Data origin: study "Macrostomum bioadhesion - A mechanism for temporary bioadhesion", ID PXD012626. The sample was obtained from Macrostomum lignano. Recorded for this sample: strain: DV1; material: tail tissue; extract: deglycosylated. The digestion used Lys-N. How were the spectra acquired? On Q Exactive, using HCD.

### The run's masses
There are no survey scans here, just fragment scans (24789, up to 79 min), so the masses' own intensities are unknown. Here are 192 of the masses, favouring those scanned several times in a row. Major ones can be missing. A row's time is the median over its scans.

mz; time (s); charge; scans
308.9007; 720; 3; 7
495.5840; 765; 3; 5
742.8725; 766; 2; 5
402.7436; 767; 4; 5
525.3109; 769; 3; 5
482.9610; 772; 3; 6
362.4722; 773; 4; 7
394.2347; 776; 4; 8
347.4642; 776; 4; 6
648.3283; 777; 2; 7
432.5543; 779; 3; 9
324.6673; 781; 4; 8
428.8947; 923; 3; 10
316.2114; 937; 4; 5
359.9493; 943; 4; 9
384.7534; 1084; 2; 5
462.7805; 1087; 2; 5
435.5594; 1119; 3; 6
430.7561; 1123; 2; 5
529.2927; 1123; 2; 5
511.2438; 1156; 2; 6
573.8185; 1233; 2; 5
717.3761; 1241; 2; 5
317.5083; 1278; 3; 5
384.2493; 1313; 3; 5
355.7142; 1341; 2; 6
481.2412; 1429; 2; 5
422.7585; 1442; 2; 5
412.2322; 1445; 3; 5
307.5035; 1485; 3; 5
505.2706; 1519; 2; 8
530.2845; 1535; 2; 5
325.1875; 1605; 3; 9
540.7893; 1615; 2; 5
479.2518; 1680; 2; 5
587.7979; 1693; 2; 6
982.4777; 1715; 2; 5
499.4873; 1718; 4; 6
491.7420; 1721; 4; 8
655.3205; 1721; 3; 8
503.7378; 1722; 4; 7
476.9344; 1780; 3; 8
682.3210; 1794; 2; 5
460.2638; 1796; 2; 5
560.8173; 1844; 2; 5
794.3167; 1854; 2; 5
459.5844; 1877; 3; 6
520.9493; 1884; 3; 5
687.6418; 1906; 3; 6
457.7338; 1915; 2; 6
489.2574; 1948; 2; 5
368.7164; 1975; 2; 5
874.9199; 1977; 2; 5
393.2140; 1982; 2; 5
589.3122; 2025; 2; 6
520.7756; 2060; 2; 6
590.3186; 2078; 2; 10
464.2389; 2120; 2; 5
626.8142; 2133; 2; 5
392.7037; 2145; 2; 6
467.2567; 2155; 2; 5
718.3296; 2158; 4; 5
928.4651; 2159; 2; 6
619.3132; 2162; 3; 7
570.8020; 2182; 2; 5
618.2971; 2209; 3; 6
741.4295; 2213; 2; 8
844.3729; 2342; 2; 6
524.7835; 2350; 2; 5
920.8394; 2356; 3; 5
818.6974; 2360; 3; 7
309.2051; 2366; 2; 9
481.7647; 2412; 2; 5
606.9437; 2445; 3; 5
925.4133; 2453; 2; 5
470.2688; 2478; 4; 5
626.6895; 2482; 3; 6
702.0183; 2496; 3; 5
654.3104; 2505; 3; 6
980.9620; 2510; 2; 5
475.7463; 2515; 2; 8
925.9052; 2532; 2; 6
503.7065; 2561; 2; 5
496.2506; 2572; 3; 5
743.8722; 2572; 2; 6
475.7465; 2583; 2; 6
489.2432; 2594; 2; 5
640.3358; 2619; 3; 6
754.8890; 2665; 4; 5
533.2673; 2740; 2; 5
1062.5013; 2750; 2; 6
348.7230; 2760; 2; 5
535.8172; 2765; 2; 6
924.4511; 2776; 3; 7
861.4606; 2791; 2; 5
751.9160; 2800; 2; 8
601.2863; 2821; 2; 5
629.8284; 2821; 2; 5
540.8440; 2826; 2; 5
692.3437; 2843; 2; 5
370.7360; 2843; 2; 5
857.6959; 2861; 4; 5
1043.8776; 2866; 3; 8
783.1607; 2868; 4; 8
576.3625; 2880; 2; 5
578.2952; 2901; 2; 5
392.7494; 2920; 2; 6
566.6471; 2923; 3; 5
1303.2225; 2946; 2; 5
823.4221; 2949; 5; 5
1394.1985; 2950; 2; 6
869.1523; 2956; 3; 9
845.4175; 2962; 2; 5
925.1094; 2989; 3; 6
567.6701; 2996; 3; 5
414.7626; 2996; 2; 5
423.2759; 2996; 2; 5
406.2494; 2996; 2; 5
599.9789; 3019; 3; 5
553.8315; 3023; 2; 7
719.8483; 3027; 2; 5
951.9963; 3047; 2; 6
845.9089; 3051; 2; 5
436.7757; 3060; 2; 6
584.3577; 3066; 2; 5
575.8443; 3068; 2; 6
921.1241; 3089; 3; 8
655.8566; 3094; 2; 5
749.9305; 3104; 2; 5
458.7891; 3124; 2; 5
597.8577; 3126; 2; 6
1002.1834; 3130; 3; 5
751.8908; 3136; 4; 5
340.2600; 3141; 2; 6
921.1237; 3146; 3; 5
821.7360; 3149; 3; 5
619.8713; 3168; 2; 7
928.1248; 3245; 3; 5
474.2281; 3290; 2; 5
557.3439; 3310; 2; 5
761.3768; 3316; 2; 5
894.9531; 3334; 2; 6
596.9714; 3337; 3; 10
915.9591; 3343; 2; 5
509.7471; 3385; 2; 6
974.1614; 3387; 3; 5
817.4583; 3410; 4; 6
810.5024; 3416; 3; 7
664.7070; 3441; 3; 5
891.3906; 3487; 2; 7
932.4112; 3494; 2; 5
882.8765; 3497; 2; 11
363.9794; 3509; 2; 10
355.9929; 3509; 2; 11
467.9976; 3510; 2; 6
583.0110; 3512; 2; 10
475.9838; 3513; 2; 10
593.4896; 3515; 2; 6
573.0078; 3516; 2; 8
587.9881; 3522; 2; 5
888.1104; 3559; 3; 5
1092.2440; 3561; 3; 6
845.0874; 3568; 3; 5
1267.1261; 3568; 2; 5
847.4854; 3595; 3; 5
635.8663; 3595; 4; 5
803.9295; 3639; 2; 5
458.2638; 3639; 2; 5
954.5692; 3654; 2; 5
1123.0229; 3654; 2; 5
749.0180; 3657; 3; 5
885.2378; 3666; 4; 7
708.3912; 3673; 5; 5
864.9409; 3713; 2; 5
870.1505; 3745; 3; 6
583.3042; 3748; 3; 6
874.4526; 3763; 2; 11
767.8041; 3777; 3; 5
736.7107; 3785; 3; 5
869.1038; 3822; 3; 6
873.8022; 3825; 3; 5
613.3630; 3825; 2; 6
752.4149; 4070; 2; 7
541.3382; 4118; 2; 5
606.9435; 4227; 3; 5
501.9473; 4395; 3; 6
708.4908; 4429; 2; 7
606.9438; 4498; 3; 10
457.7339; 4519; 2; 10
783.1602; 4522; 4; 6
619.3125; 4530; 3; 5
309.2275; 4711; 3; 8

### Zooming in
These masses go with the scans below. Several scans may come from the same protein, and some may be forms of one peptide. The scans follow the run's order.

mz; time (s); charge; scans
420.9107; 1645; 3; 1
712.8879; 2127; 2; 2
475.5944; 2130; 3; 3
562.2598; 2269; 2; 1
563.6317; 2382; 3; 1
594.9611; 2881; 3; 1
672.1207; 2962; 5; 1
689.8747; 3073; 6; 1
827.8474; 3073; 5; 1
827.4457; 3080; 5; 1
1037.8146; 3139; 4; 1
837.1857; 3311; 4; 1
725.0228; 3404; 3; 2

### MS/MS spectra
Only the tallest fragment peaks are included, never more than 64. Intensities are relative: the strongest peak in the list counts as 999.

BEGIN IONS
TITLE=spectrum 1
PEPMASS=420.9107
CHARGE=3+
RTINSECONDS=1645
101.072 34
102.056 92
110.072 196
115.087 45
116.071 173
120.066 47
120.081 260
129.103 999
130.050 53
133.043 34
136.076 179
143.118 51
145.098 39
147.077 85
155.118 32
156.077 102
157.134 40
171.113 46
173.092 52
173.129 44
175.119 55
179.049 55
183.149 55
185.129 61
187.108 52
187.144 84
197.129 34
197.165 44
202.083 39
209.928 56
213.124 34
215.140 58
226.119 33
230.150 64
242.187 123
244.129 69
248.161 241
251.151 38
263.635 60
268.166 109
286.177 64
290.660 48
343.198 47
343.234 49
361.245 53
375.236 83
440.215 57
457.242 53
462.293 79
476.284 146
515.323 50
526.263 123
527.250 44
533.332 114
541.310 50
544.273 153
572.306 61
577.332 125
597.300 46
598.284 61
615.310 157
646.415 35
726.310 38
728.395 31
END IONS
Assigned peaks:
120.066 y1+ +T
248.161 y2+ +K
361.245 y3+ +I
462.293 y4+ +T
533.332 y5+ +A
646.415 y6+ +I
244.129 b2+ +KD
343.198 b3+ +V
457.242 b4+ +N
544.273 b5+ +S
615.310 b6+ +A
728.395 b7+ +I
102.056 y1-H2O+
230.150 y2-H2O+
116.071 y2-NH3++
343.234 y3-H2O+
515.323 y5-H2O+
226.119 b2-H2O+
440.215 b4-NH3+
526.263 b5-H2O+
527.250 b5-NH3+
263.635 b5-H2O++
597.300 b6-H2O+
598.284 b6-NH3+
268.166 int. IAT-H2O
286.177 int. IAT
Best candidate: KDVNSAIATIKT
Match confidence: high

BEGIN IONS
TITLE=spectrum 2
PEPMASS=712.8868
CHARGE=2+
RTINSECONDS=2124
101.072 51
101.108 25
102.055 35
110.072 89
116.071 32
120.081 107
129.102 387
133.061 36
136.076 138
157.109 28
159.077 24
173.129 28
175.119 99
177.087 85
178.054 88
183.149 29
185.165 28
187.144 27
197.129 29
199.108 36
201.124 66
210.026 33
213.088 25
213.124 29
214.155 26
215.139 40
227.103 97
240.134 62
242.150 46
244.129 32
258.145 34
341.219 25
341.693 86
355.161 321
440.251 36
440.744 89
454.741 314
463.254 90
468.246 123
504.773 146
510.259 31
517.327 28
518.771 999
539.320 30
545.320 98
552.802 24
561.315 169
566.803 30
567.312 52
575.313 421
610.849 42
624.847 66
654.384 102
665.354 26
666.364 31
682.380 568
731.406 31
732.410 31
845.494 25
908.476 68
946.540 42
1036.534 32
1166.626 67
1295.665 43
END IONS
Assigned peaks:
177.087 y2+ +TG
545.320 b4+
682.380 b5+ +H
908.476 b7+ +PE
454.741 b7++
1036.534 b8+ +Q
518.771 b8++
575.313 b9++ +L
624.847 b10++ +V
159.077 y2-H2O+
258.145 y3-H2O+
665.354 b5-NH3+
510.259 b8-NH3++
566.803 b9-NH3++
666.364 b11-H2O++
517.327 a4+
654.384 a5+
173.129 int. VT-CO
199.108 int. PE-CO
201.124 int. VT
214.155 int. QL-CO
227.103 int. PE
242.150 int. QL
341.219 int. QLV
355.161 int. PEQ
468.246 int. PEQL
567.312 int. PEQLV
101.072 Q immonium
102.055 E immonium
110.072 H immonium
120.081 F immonium
Best candidate: RQLFHPEQLVTG
Match confidence: high

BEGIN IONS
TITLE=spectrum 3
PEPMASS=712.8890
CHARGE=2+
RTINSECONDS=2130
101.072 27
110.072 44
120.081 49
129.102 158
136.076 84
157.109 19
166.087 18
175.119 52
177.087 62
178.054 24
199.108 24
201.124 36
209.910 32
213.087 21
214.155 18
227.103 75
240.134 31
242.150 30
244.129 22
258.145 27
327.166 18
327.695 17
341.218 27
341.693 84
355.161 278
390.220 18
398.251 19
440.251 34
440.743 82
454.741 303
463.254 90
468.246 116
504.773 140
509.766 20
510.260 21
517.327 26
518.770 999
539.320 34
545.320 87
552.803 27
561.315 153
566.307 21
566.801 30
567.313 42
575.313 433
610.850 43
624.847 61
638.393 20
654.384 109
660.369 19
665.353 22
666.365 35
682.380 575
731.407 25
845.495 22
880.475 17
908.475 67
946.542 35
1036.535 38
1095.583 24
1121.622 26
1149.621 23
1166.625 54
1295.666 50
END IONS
The same precursor as scan 2 and at about the same time. Recurring here: scan 2's b5+, b7+, b7++, b8+, b8++, b9++, b10++ and y2+.
Assigned peaks:
177.087 y2+ +TG
398.251 b3+ +RQL
545.320 b4+ +F
682.380 b5+ +H
390.220 b6++ +P
908.475 b7+ +E
454.741 b7++
1036.535 b8+ +Q
518.770 b8++
1149.621 b9+ +L
575.313 b9++
624.847 b10++ +V
258.145 y3-H2O+
665.353 b5-NH3+
509.766 b8-H2O++
510.260 b8-NH3++
566.307 b9-H2O++
566.801 b9-NH3++
666.365 b11-H2O++
517.327 a4+
654.384 a5+
880.475 a7+
1121.622 a9+
199.108 int. PE-CO
201.124 int. VT
214.155 int. QL-CO
227.103 int. PE
242.150 int. QL
341.218 int. QLV
355.161 int. PEQ
468.246 int. PEQL
567.313 int. PEQLV
101.072 Q immonium
110.072 H immonium
120.081 F immonium
Best candidate: RQLFHPEQLVTG
Match confidence: high

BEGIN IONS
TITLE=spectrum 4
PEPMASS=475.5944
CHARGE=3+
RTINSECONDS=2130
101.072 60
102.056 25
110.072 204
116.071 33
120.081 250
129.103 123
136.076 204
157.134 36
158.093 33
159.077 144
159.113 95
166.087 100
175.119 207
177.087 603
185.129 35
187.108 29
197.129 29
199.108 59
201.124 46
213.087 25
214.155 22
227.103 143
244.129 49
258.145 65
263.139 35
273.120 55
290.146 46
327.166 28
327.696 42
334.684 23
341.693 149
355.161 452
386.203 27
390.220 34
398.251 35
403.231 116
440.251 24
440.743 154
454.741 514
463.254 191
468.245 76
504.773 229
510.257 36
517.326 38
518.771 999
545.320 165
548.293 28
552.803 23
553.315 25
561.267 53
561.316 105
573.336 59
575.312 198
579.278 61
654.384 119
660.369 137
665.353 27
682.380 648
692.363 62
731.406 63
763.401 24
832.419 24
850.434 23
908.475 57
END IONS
Same neutral mass as scan 3, in a different charge state and at about the same time. Recurring here: that scan's b4+, b5+, b6++, b7+, b7++, b8++, b9++ and y2+.
Assigned peaks:
177.087 y2+ +TG
398.251 b3+ +RQL
545.320 b4+ +F
682.380 b5+ +H
341.693 b5++
390.220 b6++ +P
908.475 b7+ +E
454.741 b7++
518.771 b8++ +Q
575.312 b9++ +L
159.077 y2-H2O+
258.145 y3-H2O+
665.353 b5-NH3+
510.257 b8-NH3++
517.326 a4+
654.384 a5+
199.108 int. PE-CO
201.124 int. VT
227.103 int. PE
355.161 int. PEQ
468.245 int. PEQL
101.072 Q immonium
102.056 E immonium
110.072 H immonium
120.081 F immonium
Best candidate: RQLFHPEQLVTG
Match confidence: high

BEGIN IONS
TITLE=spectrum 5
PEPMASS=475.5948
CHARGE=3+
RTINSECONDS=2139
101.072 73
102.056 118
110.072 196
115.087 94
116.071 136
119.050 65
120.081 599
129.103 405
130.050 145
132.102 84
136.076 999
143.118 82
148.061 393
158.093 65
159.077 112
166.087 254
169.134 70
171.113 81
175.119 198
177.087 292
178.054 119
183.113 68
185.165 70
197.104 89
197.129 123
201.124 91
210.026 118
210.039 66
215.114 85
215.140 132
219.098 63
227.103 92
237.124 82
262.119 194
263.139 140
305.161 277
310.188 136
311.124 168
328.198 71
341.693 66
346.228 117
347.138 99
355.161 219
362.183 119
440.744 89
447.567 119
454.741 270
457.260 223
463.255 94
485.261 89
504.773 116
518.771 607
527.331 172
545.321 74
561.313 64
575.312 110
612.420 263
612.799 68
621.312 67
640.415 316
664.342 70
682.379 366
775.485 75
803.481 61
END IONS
Same neutral mass as scan 3, at another charge and at about the same time. The peaks in common include scan 3's b4+, b5+, b7++, b8++, b9++ and y2+.
Assigned peaks:
177.087 y2+ +TG
545.321 b4+
682.379 b5+ +H
341.693 b5++
454.741 b7++ +PE
518.771 b8++ +Q
575.312 b9++ +L
159.077 y2-H2O+
355.161 int. PEQ
101.072 Q immonium
102.056 E immonium
110.072 H immonium
120.081 F immonium
Best candidate: RQLFHPEQLVTG
Match confidence: high

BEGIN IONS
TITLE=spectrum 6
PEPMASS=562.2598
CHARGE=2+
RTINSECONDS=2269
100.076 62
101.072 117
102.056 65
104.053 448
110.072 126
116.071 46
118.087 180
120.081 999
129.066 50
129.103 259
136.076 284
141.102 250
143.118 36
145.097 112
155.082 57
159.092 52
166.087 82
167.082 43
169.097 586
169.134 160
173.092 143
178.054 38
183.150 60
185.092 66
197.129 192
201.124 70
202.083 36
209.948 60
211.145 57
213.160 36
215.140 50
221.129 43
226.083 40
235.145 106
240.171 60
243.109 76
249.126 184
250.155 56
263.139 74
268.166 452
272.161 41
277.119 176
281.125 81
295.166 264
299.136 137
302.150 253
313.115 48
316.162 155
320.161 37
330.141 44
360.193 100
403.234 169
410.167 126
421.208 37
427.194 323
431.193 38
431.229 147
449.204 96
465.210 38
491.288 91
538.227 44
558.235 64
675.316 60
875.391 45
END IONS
Assigned peaks:
118.087 y1+ +V
249.126 y2+ +M
675.316 y6+
173.092 b2+ +AT
320.161 b3+ +F
449.204 b4+ +E
875.391 b8+
100.076 y1-H2O+
155.082 b2-H2O+
302.150 b3-H2O+
431.193 b4-H2O+
145.097 a2+
421.208 a4+
281.125 int. PSN-H2O
299.136 int. PSN
330.141 int. SNQ
427.194 int. PSNQ
558.235 int. PSNQM
101.072 Q immonium
102.056 E immonium
104.053 M immonium
120.081 F immonium
Best candidate: ATFEPSNQMV
Match confidence: high

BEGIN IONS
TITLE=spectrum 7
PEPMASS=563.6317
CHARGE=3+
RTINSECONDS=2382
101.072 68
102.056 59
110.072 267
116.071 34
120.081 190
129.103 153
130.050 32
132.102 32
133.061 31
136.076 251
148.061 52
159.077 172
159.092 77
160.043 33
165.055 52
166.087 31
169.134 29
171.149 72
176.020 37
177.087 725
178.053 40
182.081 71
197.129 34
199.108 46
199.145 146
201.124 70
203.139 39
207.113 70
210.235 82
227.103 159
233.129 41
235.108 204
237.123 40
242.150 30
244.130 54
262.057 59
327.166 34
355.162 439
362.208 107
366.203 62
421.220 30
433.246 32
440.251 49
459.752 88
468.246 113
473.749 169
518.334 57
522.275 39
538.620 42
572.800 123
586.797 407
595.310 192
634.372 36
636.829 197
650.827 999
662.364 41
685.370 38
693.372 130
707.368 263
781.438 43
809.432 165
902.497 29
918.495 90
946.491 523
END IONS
Relative to scan 3, this peptide measures about 264.11 Da heavier. Recurring here: scan 3's y2+. Shifted by that mass, divided by the ion's charge: scan 3's b3+ to 662.364 (b5+ here), b4+ to 809.432 (b6+ here), b5+ to 946.491 (b7+ here), b6++ to 522.275 (b8++ here), b7++ to 586.797 (b9++ here).
Assigned peaks:
177.087 y2+ +TG
421.220 b3+ +TYR
662.364 b5+ +QL
809.432 b6+ +F
946.491 b7+ +H
473.749 b7++
522.275 b8++ +P
586.797 b9++ +E
650.827 b10++ +Q
707.368 b11++ +L
159.077 y2-H2O+
237.123 a2+
634.372 a5+
781.438 a6+
918.495 a7+
199.108 int. PE-CO
201.124 int. VT
227.103 int. PE
242.150 int. QL
355.162 int. PEQ
468.246 int. PEQL
101.072 Q immonium
102.056 E immonium
110.072 H immonium
120.081 F immonium
136.076 Y immonium
Best candidate: TYRQLFHPEQLVTG
Match confidence: high

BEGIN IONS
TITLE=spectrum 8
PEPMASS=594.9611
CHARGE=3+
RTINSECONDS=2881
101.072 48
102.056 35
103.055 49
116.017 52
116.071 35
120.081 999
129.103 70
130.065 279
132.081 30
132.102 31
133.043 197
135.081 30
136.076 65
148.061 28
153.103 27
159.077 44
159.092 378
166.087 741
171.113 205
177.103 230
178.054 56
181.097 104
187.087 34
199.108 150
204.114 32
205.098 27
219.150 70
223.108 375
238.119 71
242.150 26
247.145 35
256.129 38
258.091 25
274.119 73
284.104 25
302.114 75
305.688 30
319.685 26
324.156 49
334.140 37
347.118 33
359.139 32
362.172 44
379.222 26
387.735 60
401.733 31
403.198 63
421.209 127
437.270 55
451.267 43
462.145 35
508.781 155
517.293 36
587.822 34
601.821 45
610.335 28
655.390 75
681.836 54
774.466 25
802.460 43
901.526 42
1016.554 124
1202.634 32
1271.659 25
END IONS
Assigned peaks:
166.087 y1+ +F
223.108 y2+ +G
324.156 y3+ +T
421.209 y4+ +P
655.390 b5+
802.460 b6+ +F
401.733 b6++
901.526 b7+ +V
451.267 b7++
1016.554 b8+ +D
508.781 b8++
1202.634 b9+ +W
601.821 b9++
681.836 b10++ +C(+57.02)
205.098 y2-H2O+
403.198 y4-H2O+
319.685 b5-NH3++
774.466 a6+
159.077 int. TG
171.113 int. PT-CO
181.097 int. PT-H2O
199.108 int. PT
219.150 int. FV-CO
238.119 int. PTG-H2O
242.150 int. IQ
247.145 int. FV
256.129 int. PTG
258.091 int. C(+57.02)P
274.119 int. DW-CO
302.114 int. DW
347.118 int. WC(+57.02)
359.139 int. C(+57.02)PT
362.172 int. FVD
462.145 int. DWC(+57.02)
101.072 Q immonium
102.056 E immonium
120.081 F immonium
133.043 C(cam) immonium
159.092 W immonium
Best candidate: KREIQFVDWC(+57.02)PTGF
Match confidence: high

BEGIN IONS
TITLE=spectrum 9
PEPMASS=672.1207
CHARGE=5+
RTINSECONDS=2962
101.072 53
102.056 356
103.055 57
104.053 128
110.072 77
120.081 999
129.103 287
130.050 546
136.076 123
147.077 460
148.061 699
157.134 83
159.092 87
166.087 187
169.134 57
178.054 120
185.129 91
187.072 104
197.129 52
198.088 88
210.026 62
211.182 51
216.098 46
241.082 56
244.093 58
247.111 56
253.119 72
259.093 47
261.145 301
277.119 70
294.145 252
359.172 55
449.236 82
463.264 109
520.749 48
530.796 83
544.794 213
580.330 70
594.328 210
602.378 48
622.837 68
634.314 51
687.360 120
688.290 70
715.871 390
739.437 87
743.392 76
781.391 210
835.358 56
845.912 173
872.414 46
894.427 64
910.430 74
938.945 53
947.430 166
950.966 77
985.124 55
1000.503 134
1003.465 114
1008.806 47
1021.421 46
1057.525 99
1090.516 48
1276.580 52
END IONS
Assigned peaks:
147.077 y1+ +Q
602.378 b5+
739.437 b6+ +H
463.264 b7++ +W
544.794 b8++ +Y
594.328 b9++ +V
622.837 b10++ +G
687.360 b11++ +E
715.871 b12++ +G
781.391 b13++ +M
845.912 b14++ +E
910.430 b15++ +E
938.945 b16++ +G
1003.465 b17++ +E
130.050 y1-NH3+
157.134 int. LA-CO
185.129 int. LA
187.072 int. GE
241.082 int. EE-H2O
244.093 int. GEG
259.093 int. EE
277.119 int. EF
101.072 Q immonium
102.056 E immonium
104.053 M immonium
110.072 H immonium
120.081 F immonium
136.076 Y immonium
159.092 W immonium
Best candidate: KRAFVHWYVGEGMEEGEFAEAREDLAAMQ
Match confidence: fairly high

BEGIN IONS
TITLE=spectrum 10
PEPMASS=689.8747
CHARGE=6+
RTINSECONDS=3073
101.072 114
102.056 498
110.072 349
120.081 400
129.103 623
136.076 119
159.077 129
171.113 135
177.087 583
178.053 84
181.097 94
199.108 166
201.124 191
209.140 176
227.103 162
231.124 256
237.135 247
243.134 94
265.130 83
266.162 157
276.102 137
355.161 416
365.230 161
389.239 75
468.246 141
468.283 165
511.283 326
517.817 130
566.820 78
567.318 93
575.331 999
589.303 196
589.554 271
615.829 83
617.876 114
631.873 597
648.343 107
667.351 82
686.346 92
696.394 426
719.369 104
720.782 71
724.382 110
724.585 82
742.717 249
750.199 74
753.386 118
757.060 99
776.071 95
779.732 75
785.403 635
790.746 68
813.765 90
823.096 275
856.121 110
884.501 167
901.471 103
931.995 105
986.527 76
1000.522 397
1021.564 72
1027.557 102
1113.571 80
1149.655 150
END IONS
Assigned peaks:
177.087 y2+ +TG
389.239 y4+ +LV
266.162 b2+ +KH
365.230 b3+ +V
468.283 b8++
517.817 b9++ +V
1149.655 b10+ +D
575.331 b10++
631.873 b11++ +L
696.394 b12++ +E
159.077 y2-H2O+
566.820 b10-NH3++
171.113 int. AV
181.097 int. PT-H2O
199.108 int. PT
201.124 int. TV
209.140 int. HV-CO
227.103 int. EP
237.135 int. HV
243.134 int. LE
355.161 int. PEQ
468.246 int. PEQL
567.318 int. PEQLV
101.072 Q immonium
102.056 E immonium
110.072 H immonium
120.081 F immonium
136.076 Y immonium
Best candidate: KHVPRAVFVDLEPTVVDEVRTGTYRQLFHPEQLVTG selected as M+1
Match confidence: fairly high

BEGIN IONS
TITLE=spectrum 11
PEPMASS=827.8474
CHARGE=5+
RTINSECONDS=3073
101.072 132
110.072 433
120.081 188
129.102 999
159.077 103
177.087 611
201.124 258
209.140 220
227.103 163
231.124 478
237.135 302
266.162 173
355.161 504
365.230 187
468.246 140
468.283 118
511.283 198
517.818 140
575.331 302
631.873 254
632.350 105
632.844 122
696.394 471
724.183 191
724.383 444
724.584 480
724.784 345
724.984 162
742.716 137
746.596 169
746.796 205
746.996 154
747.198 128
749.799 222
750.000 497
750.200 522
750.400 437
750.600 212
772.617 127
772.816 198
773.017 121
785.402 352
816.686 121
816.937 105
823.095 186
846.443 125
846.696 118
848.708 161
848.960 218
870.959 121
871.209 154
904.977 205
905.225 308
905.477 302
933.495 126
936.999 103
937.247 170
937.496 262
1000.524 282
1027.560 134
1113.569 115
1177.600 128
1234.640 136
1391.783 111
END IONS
Assigned peaks:
177.087 y2+ +TG
266.162 b2+ +KH
365.230 b3+ +V
468.283 b8++
517.818 b9++ +V
575.331 b10++ +D
631.873 b11++ +L
1391.783 b12+ +E
696.394 b12++
159.077 y2-H2O+
355.161 int. PEQ
468.246 int. PEQL
101.072 Q immonium
110.072 H immonium
120.081 F immonium
Best candidate: KHVPRAVFVDLEPTVVDEVRTGTYRQLFHPEQLVTG selected as M+2
Match confidence: low

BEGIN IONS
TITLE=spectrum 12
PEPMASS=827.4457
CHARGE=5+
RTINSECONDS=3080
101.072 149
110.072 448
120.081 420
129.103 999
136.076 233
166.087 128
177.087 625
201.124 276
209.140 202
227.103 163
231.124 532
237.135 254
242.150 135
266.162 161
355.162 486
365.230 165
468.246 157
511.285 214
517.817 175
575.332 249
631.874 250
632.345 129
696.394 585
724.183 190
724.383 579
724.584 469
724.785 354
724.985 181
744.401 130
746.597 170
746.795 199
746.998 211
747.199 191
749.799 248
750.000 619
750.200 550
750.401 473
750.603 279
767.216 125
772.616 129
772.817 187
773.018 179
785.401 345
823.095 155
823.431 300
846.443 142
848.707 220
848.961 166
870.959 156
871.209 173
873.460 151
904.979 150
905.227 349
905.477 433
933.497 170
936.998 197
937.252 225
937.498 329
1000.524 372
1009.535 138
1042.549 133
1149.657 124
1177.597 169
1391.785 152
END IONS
Assigned peaks:
177.087 y2+ +TG
873.460 y15++
266.162 b2+ +KH
365.230 b3+ +V
517.817 b9++
1149.657 b10+ +D
575.332 b10++
631.874 b11++ +L
1391.785 b12+ +E
696.394 b12++
1042.549 y18-H2O++
355.162 int. PEQ
468.246 int. PEQL
101.072 Q immonium
110.072 H immonium
120.081 F immonium
136.076 Y immonium
Best candidate: KHVPRAVFVDLEPTVVDEVRTGTYRQLFHPEQLVTG
Match confidence: fairly high

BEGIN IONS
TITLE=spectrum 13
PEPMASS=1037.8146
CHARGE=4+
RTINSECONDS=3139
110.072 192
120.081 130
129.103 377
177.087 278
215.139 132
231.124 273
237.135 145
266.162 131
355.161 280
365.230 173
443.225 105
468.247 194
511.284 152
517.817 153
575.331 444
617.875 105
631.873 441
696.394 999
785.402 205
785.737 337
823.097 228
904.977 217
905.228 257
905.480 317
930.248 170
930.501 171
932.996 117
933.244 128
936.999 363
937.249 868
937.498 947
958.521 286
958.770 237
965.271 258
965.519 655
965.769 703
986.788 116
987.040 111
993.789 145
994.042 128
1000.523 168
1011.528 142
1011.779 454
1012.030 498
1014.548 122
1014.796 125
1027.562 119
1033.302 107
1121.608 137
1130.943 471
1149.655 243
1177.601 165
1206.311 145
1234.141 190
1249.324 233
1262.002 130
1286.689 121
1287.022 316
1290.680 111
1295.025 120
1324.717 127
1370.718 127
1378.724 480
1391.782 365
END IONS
Assigned peaks:
177.087 y2+ +TG
1378.724 y24++
266.162 b2+ +KH
365.230 b3+ +V
517.817 b9++
1149.655 b10+ +D
575.331 b10++
631.873 b11++ +L
1391.782 b12+ +E
696.394 b12++
1130.943 b29+++
1206.311 b31+++ +PE
1286.689 b33+++ +QL
1000.523 y17-NH3++
1033.302 prec-NH3++++
355.161 int. PEQ
468.247 int. PEQL
110.072 H immonium
120.081 F immonium
1287.022 b33+++ M+1
Best candidate: KHVPRAVFVDLEPTVVDEVRTGTYRQLFHPEQLITG selected as M+1
Match confidence: fairly high

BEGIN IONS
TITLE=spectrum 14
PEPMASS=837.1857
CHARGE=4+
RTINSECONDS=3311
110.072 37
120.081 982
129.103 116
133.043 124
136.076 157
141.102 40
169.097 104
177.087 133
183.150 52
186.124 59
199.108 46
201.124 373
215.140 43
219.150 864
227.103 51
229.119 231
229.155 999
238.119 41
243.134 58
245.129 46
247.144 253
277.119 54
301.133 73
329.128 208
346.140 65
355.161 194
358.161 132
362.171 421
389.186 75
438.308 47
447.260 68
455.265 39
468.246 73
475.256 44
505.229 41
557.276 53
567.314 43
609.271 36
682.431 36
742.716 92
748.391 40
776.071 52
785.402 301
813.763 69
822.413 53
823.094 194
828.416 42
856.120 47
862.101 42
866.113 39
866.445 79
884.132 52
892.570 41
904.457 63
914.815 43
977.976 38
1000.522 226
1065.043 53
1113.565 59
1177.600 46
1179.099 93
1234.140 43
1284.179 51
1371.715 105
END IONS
Assigned peaks:
177.087 y2+ +TG
1371.715 y24++
914.815 y24+++
247.144 b2+ +FV
362.171 b3+ +D
475.256 b4+ +L
219.150 a2+
447.260 a4+
199.108 int. PT
201.124 int. TV
215.140 int. LE-CO
227.103 int. EP
229.119 int. DL
243.134 int. LE
355.161 int. PEQ
358.161 int. DLE
468.246 int. PEQL
567.314 int. PEQLV
110.072 H immonium
120.081 F immonium
136.076 Y immonium
Best candidate: FVDLEPTVVDEVRTGTYRQLFHPEQLVTG
Match confidence: low

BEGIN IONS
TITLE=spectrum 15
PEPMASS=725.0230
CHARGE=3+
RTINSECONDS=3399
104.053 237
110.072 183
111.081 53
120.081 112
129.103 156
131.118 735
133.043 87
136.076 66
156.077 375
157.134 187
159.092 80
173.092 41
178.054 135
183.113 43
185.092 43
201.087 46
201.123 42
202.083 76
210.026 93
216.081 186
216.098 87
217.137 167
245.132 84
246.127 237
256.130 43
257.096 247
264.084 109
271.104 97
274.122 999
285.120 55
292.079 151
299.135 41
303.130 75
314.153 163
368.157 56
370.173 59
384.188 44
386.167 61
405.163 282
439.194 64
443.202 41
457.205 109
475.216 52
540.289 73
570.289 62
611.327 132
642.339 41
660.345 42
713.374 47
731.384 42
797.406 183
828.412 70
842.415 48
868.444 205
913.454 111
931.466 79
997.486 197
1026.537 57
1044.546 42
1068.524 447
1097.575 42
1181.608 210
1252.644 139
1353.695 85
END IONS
Assigned peaks:
156.077 y1+ +H
271.104 y2+ +D
384.188 y3+ +L
540.289 y4+ +R
611.327 y5+ +A
797.406 y6+ +W
868.444 y7+ +A
997.486 y8+ +E
1068.524 y9+ +A
1181.608 y10+ +I
1252.644 y11+ +A
1353.695 y12+ +T
828.412 y15++ +SNT
274.122 b2+ +LC(+57.02)
405.163 b3+ +M
246.127 a2+
173.092 int. TA
183.113 int. LS-H2O
201.087 int. AE
201.123 int. LS
202.083 int. SN
216.098 int. NT
217.137 int. ML-CO
245.132 int. ML
264.084 int. C(+57.02)M-CO
285.120 int. SNT-H2O
292.079 int. C(+57.02)M
303.130 int. SNT
104.053 M immonium
110.072 H immonium
133.043 C(cam) immonium
159.092 W immonium
Best candidate: LC(+57.02)MLSNTTAIAEAWARLDH
Match confidence: high

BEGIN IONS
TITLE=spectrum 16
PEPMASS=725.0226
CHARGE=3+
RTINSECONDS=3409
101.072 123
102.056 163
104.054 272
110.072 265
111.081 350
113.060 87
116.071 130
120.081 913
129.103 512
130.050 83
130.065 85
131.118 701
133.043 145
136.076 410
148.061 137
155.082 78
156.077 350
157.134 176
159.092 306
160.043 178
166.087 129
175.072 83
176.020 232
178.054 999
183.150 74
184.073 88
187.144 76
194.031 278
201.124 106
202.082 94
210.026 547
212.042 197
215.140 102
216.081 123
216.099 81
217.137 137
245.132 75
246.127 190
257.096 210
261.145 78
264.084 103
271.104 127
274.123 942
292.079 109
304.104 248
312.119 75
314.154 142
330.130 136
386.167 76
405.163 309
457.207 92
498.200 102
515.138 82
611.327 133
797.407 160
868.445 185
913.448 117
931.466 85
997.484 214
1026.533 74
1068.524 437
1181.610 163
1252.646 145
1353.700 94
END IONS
The same precursor as scan 15 and at about the same time. Recurring here: that scan's y5+, y6+, y7+, y8+, y9+, y10+, y11+ and y12+.
Assigned peaks:
156.077 y1+ +H
271.104 y2+ +D
611.327 y5+ +ARL
797.407 y6+ +W
868.445 y7+ +A
997.484 y8+ +E
1068.524 y9+ +A
1181.610 y10+ +I
1252.646 y11+ +A
1353.700 y12+ +T
274.123 b2+ +LC(+57.02)
405.163 b3+ +M
246.127 a2+
102.056 E immonium
104.054 M immonium
110.072 H immonium
133.043 C(cam) immonium
159.092 W immonium
Best candidate: LC(+57.02)MLSNTTAIAEAWARLDH
Match confidence: high

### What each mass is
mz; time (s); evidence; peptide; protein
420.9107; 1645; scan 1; KDVNSAIATIKT; a variant or close relative of Tubulin alpha chain (A0A267HAR4)
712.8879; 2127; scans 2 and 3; RQLFHPEQLVTG; a variant or close relative of Tubulin alpha chain (A0A267HAR4)
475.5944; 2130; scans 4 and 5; RQLFHPEQLVTG; a variant or close relative of Tubulin alpha chain (A0A267HAR4)
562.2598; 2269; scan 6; ATFEPSNQMV; a variant or close relative of Tubulin alpha chain (A0A267HAR4)
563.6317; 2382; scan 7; TYRQLFHPEQLVTG; a variant or close relative of Tubulin alpha chain (A0A267HAR4)
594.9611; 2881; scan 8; KREIQFVDWC(+57.02)PTGF; a variant or close relative of Tubulin alpha chain (A0A267HAR4)
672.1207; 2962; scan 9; KRAFVHWYVGEGMEEGEFAEAREDLAAMQ; a variant or close relative of Tubulin alpha chain (A0A267HAR4)
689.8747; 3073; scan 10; KHVPRAVFVDLEPTVVDEVRTGTYRQLFHPEQLVTG selected as M+1; a variant or close relative of Tubulin alpha chain (A0A267HAR4)
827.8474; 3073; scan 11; KHVPRAVFVDLEPTVVDEVRTGTYRQLFHPEQLVTG selected as M+2 (uncertain); a variant or close relative of Tubulin alpha chain (A0A267HAR4), if the peptide is right
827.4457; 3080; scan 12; KHVPRAVFVDLEPTVVDEVRTGTYRQLFHPEQLVTG; a variant or close relative of Tubulin alpha chain (A0A267HAR4)
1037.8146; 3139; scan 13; KHVPRAVFVDLEPTVVDEVRTGTYRQLFHPEQLITG selected as M+1; Tubulin alpha chain (A0A267HAR4)
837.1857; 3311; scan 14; FVDLEPTVVDEVRTGTYRQLFHPEQLVTG (uncertain); a variant or close relative of Tubulin alpha chain (A0A267HAR4), if the peptide is right
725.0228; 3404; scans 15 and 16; LC(+57.02)MLSNTTAIAEAWARLDH; a variant or close relative of Tubulin alpha chain (A0A267HAR4)

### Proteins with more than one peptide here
- Scans 1, 2, 3, 4, 5, 6, 7, 8, 9, 10, 12, 13, 15 and 16: 9 peptides of Tubulin alpha chain (BOX15_Mlig013123g1, A0A267HAR4) or of its close relatives. Scans 11 and 14 may belong here too.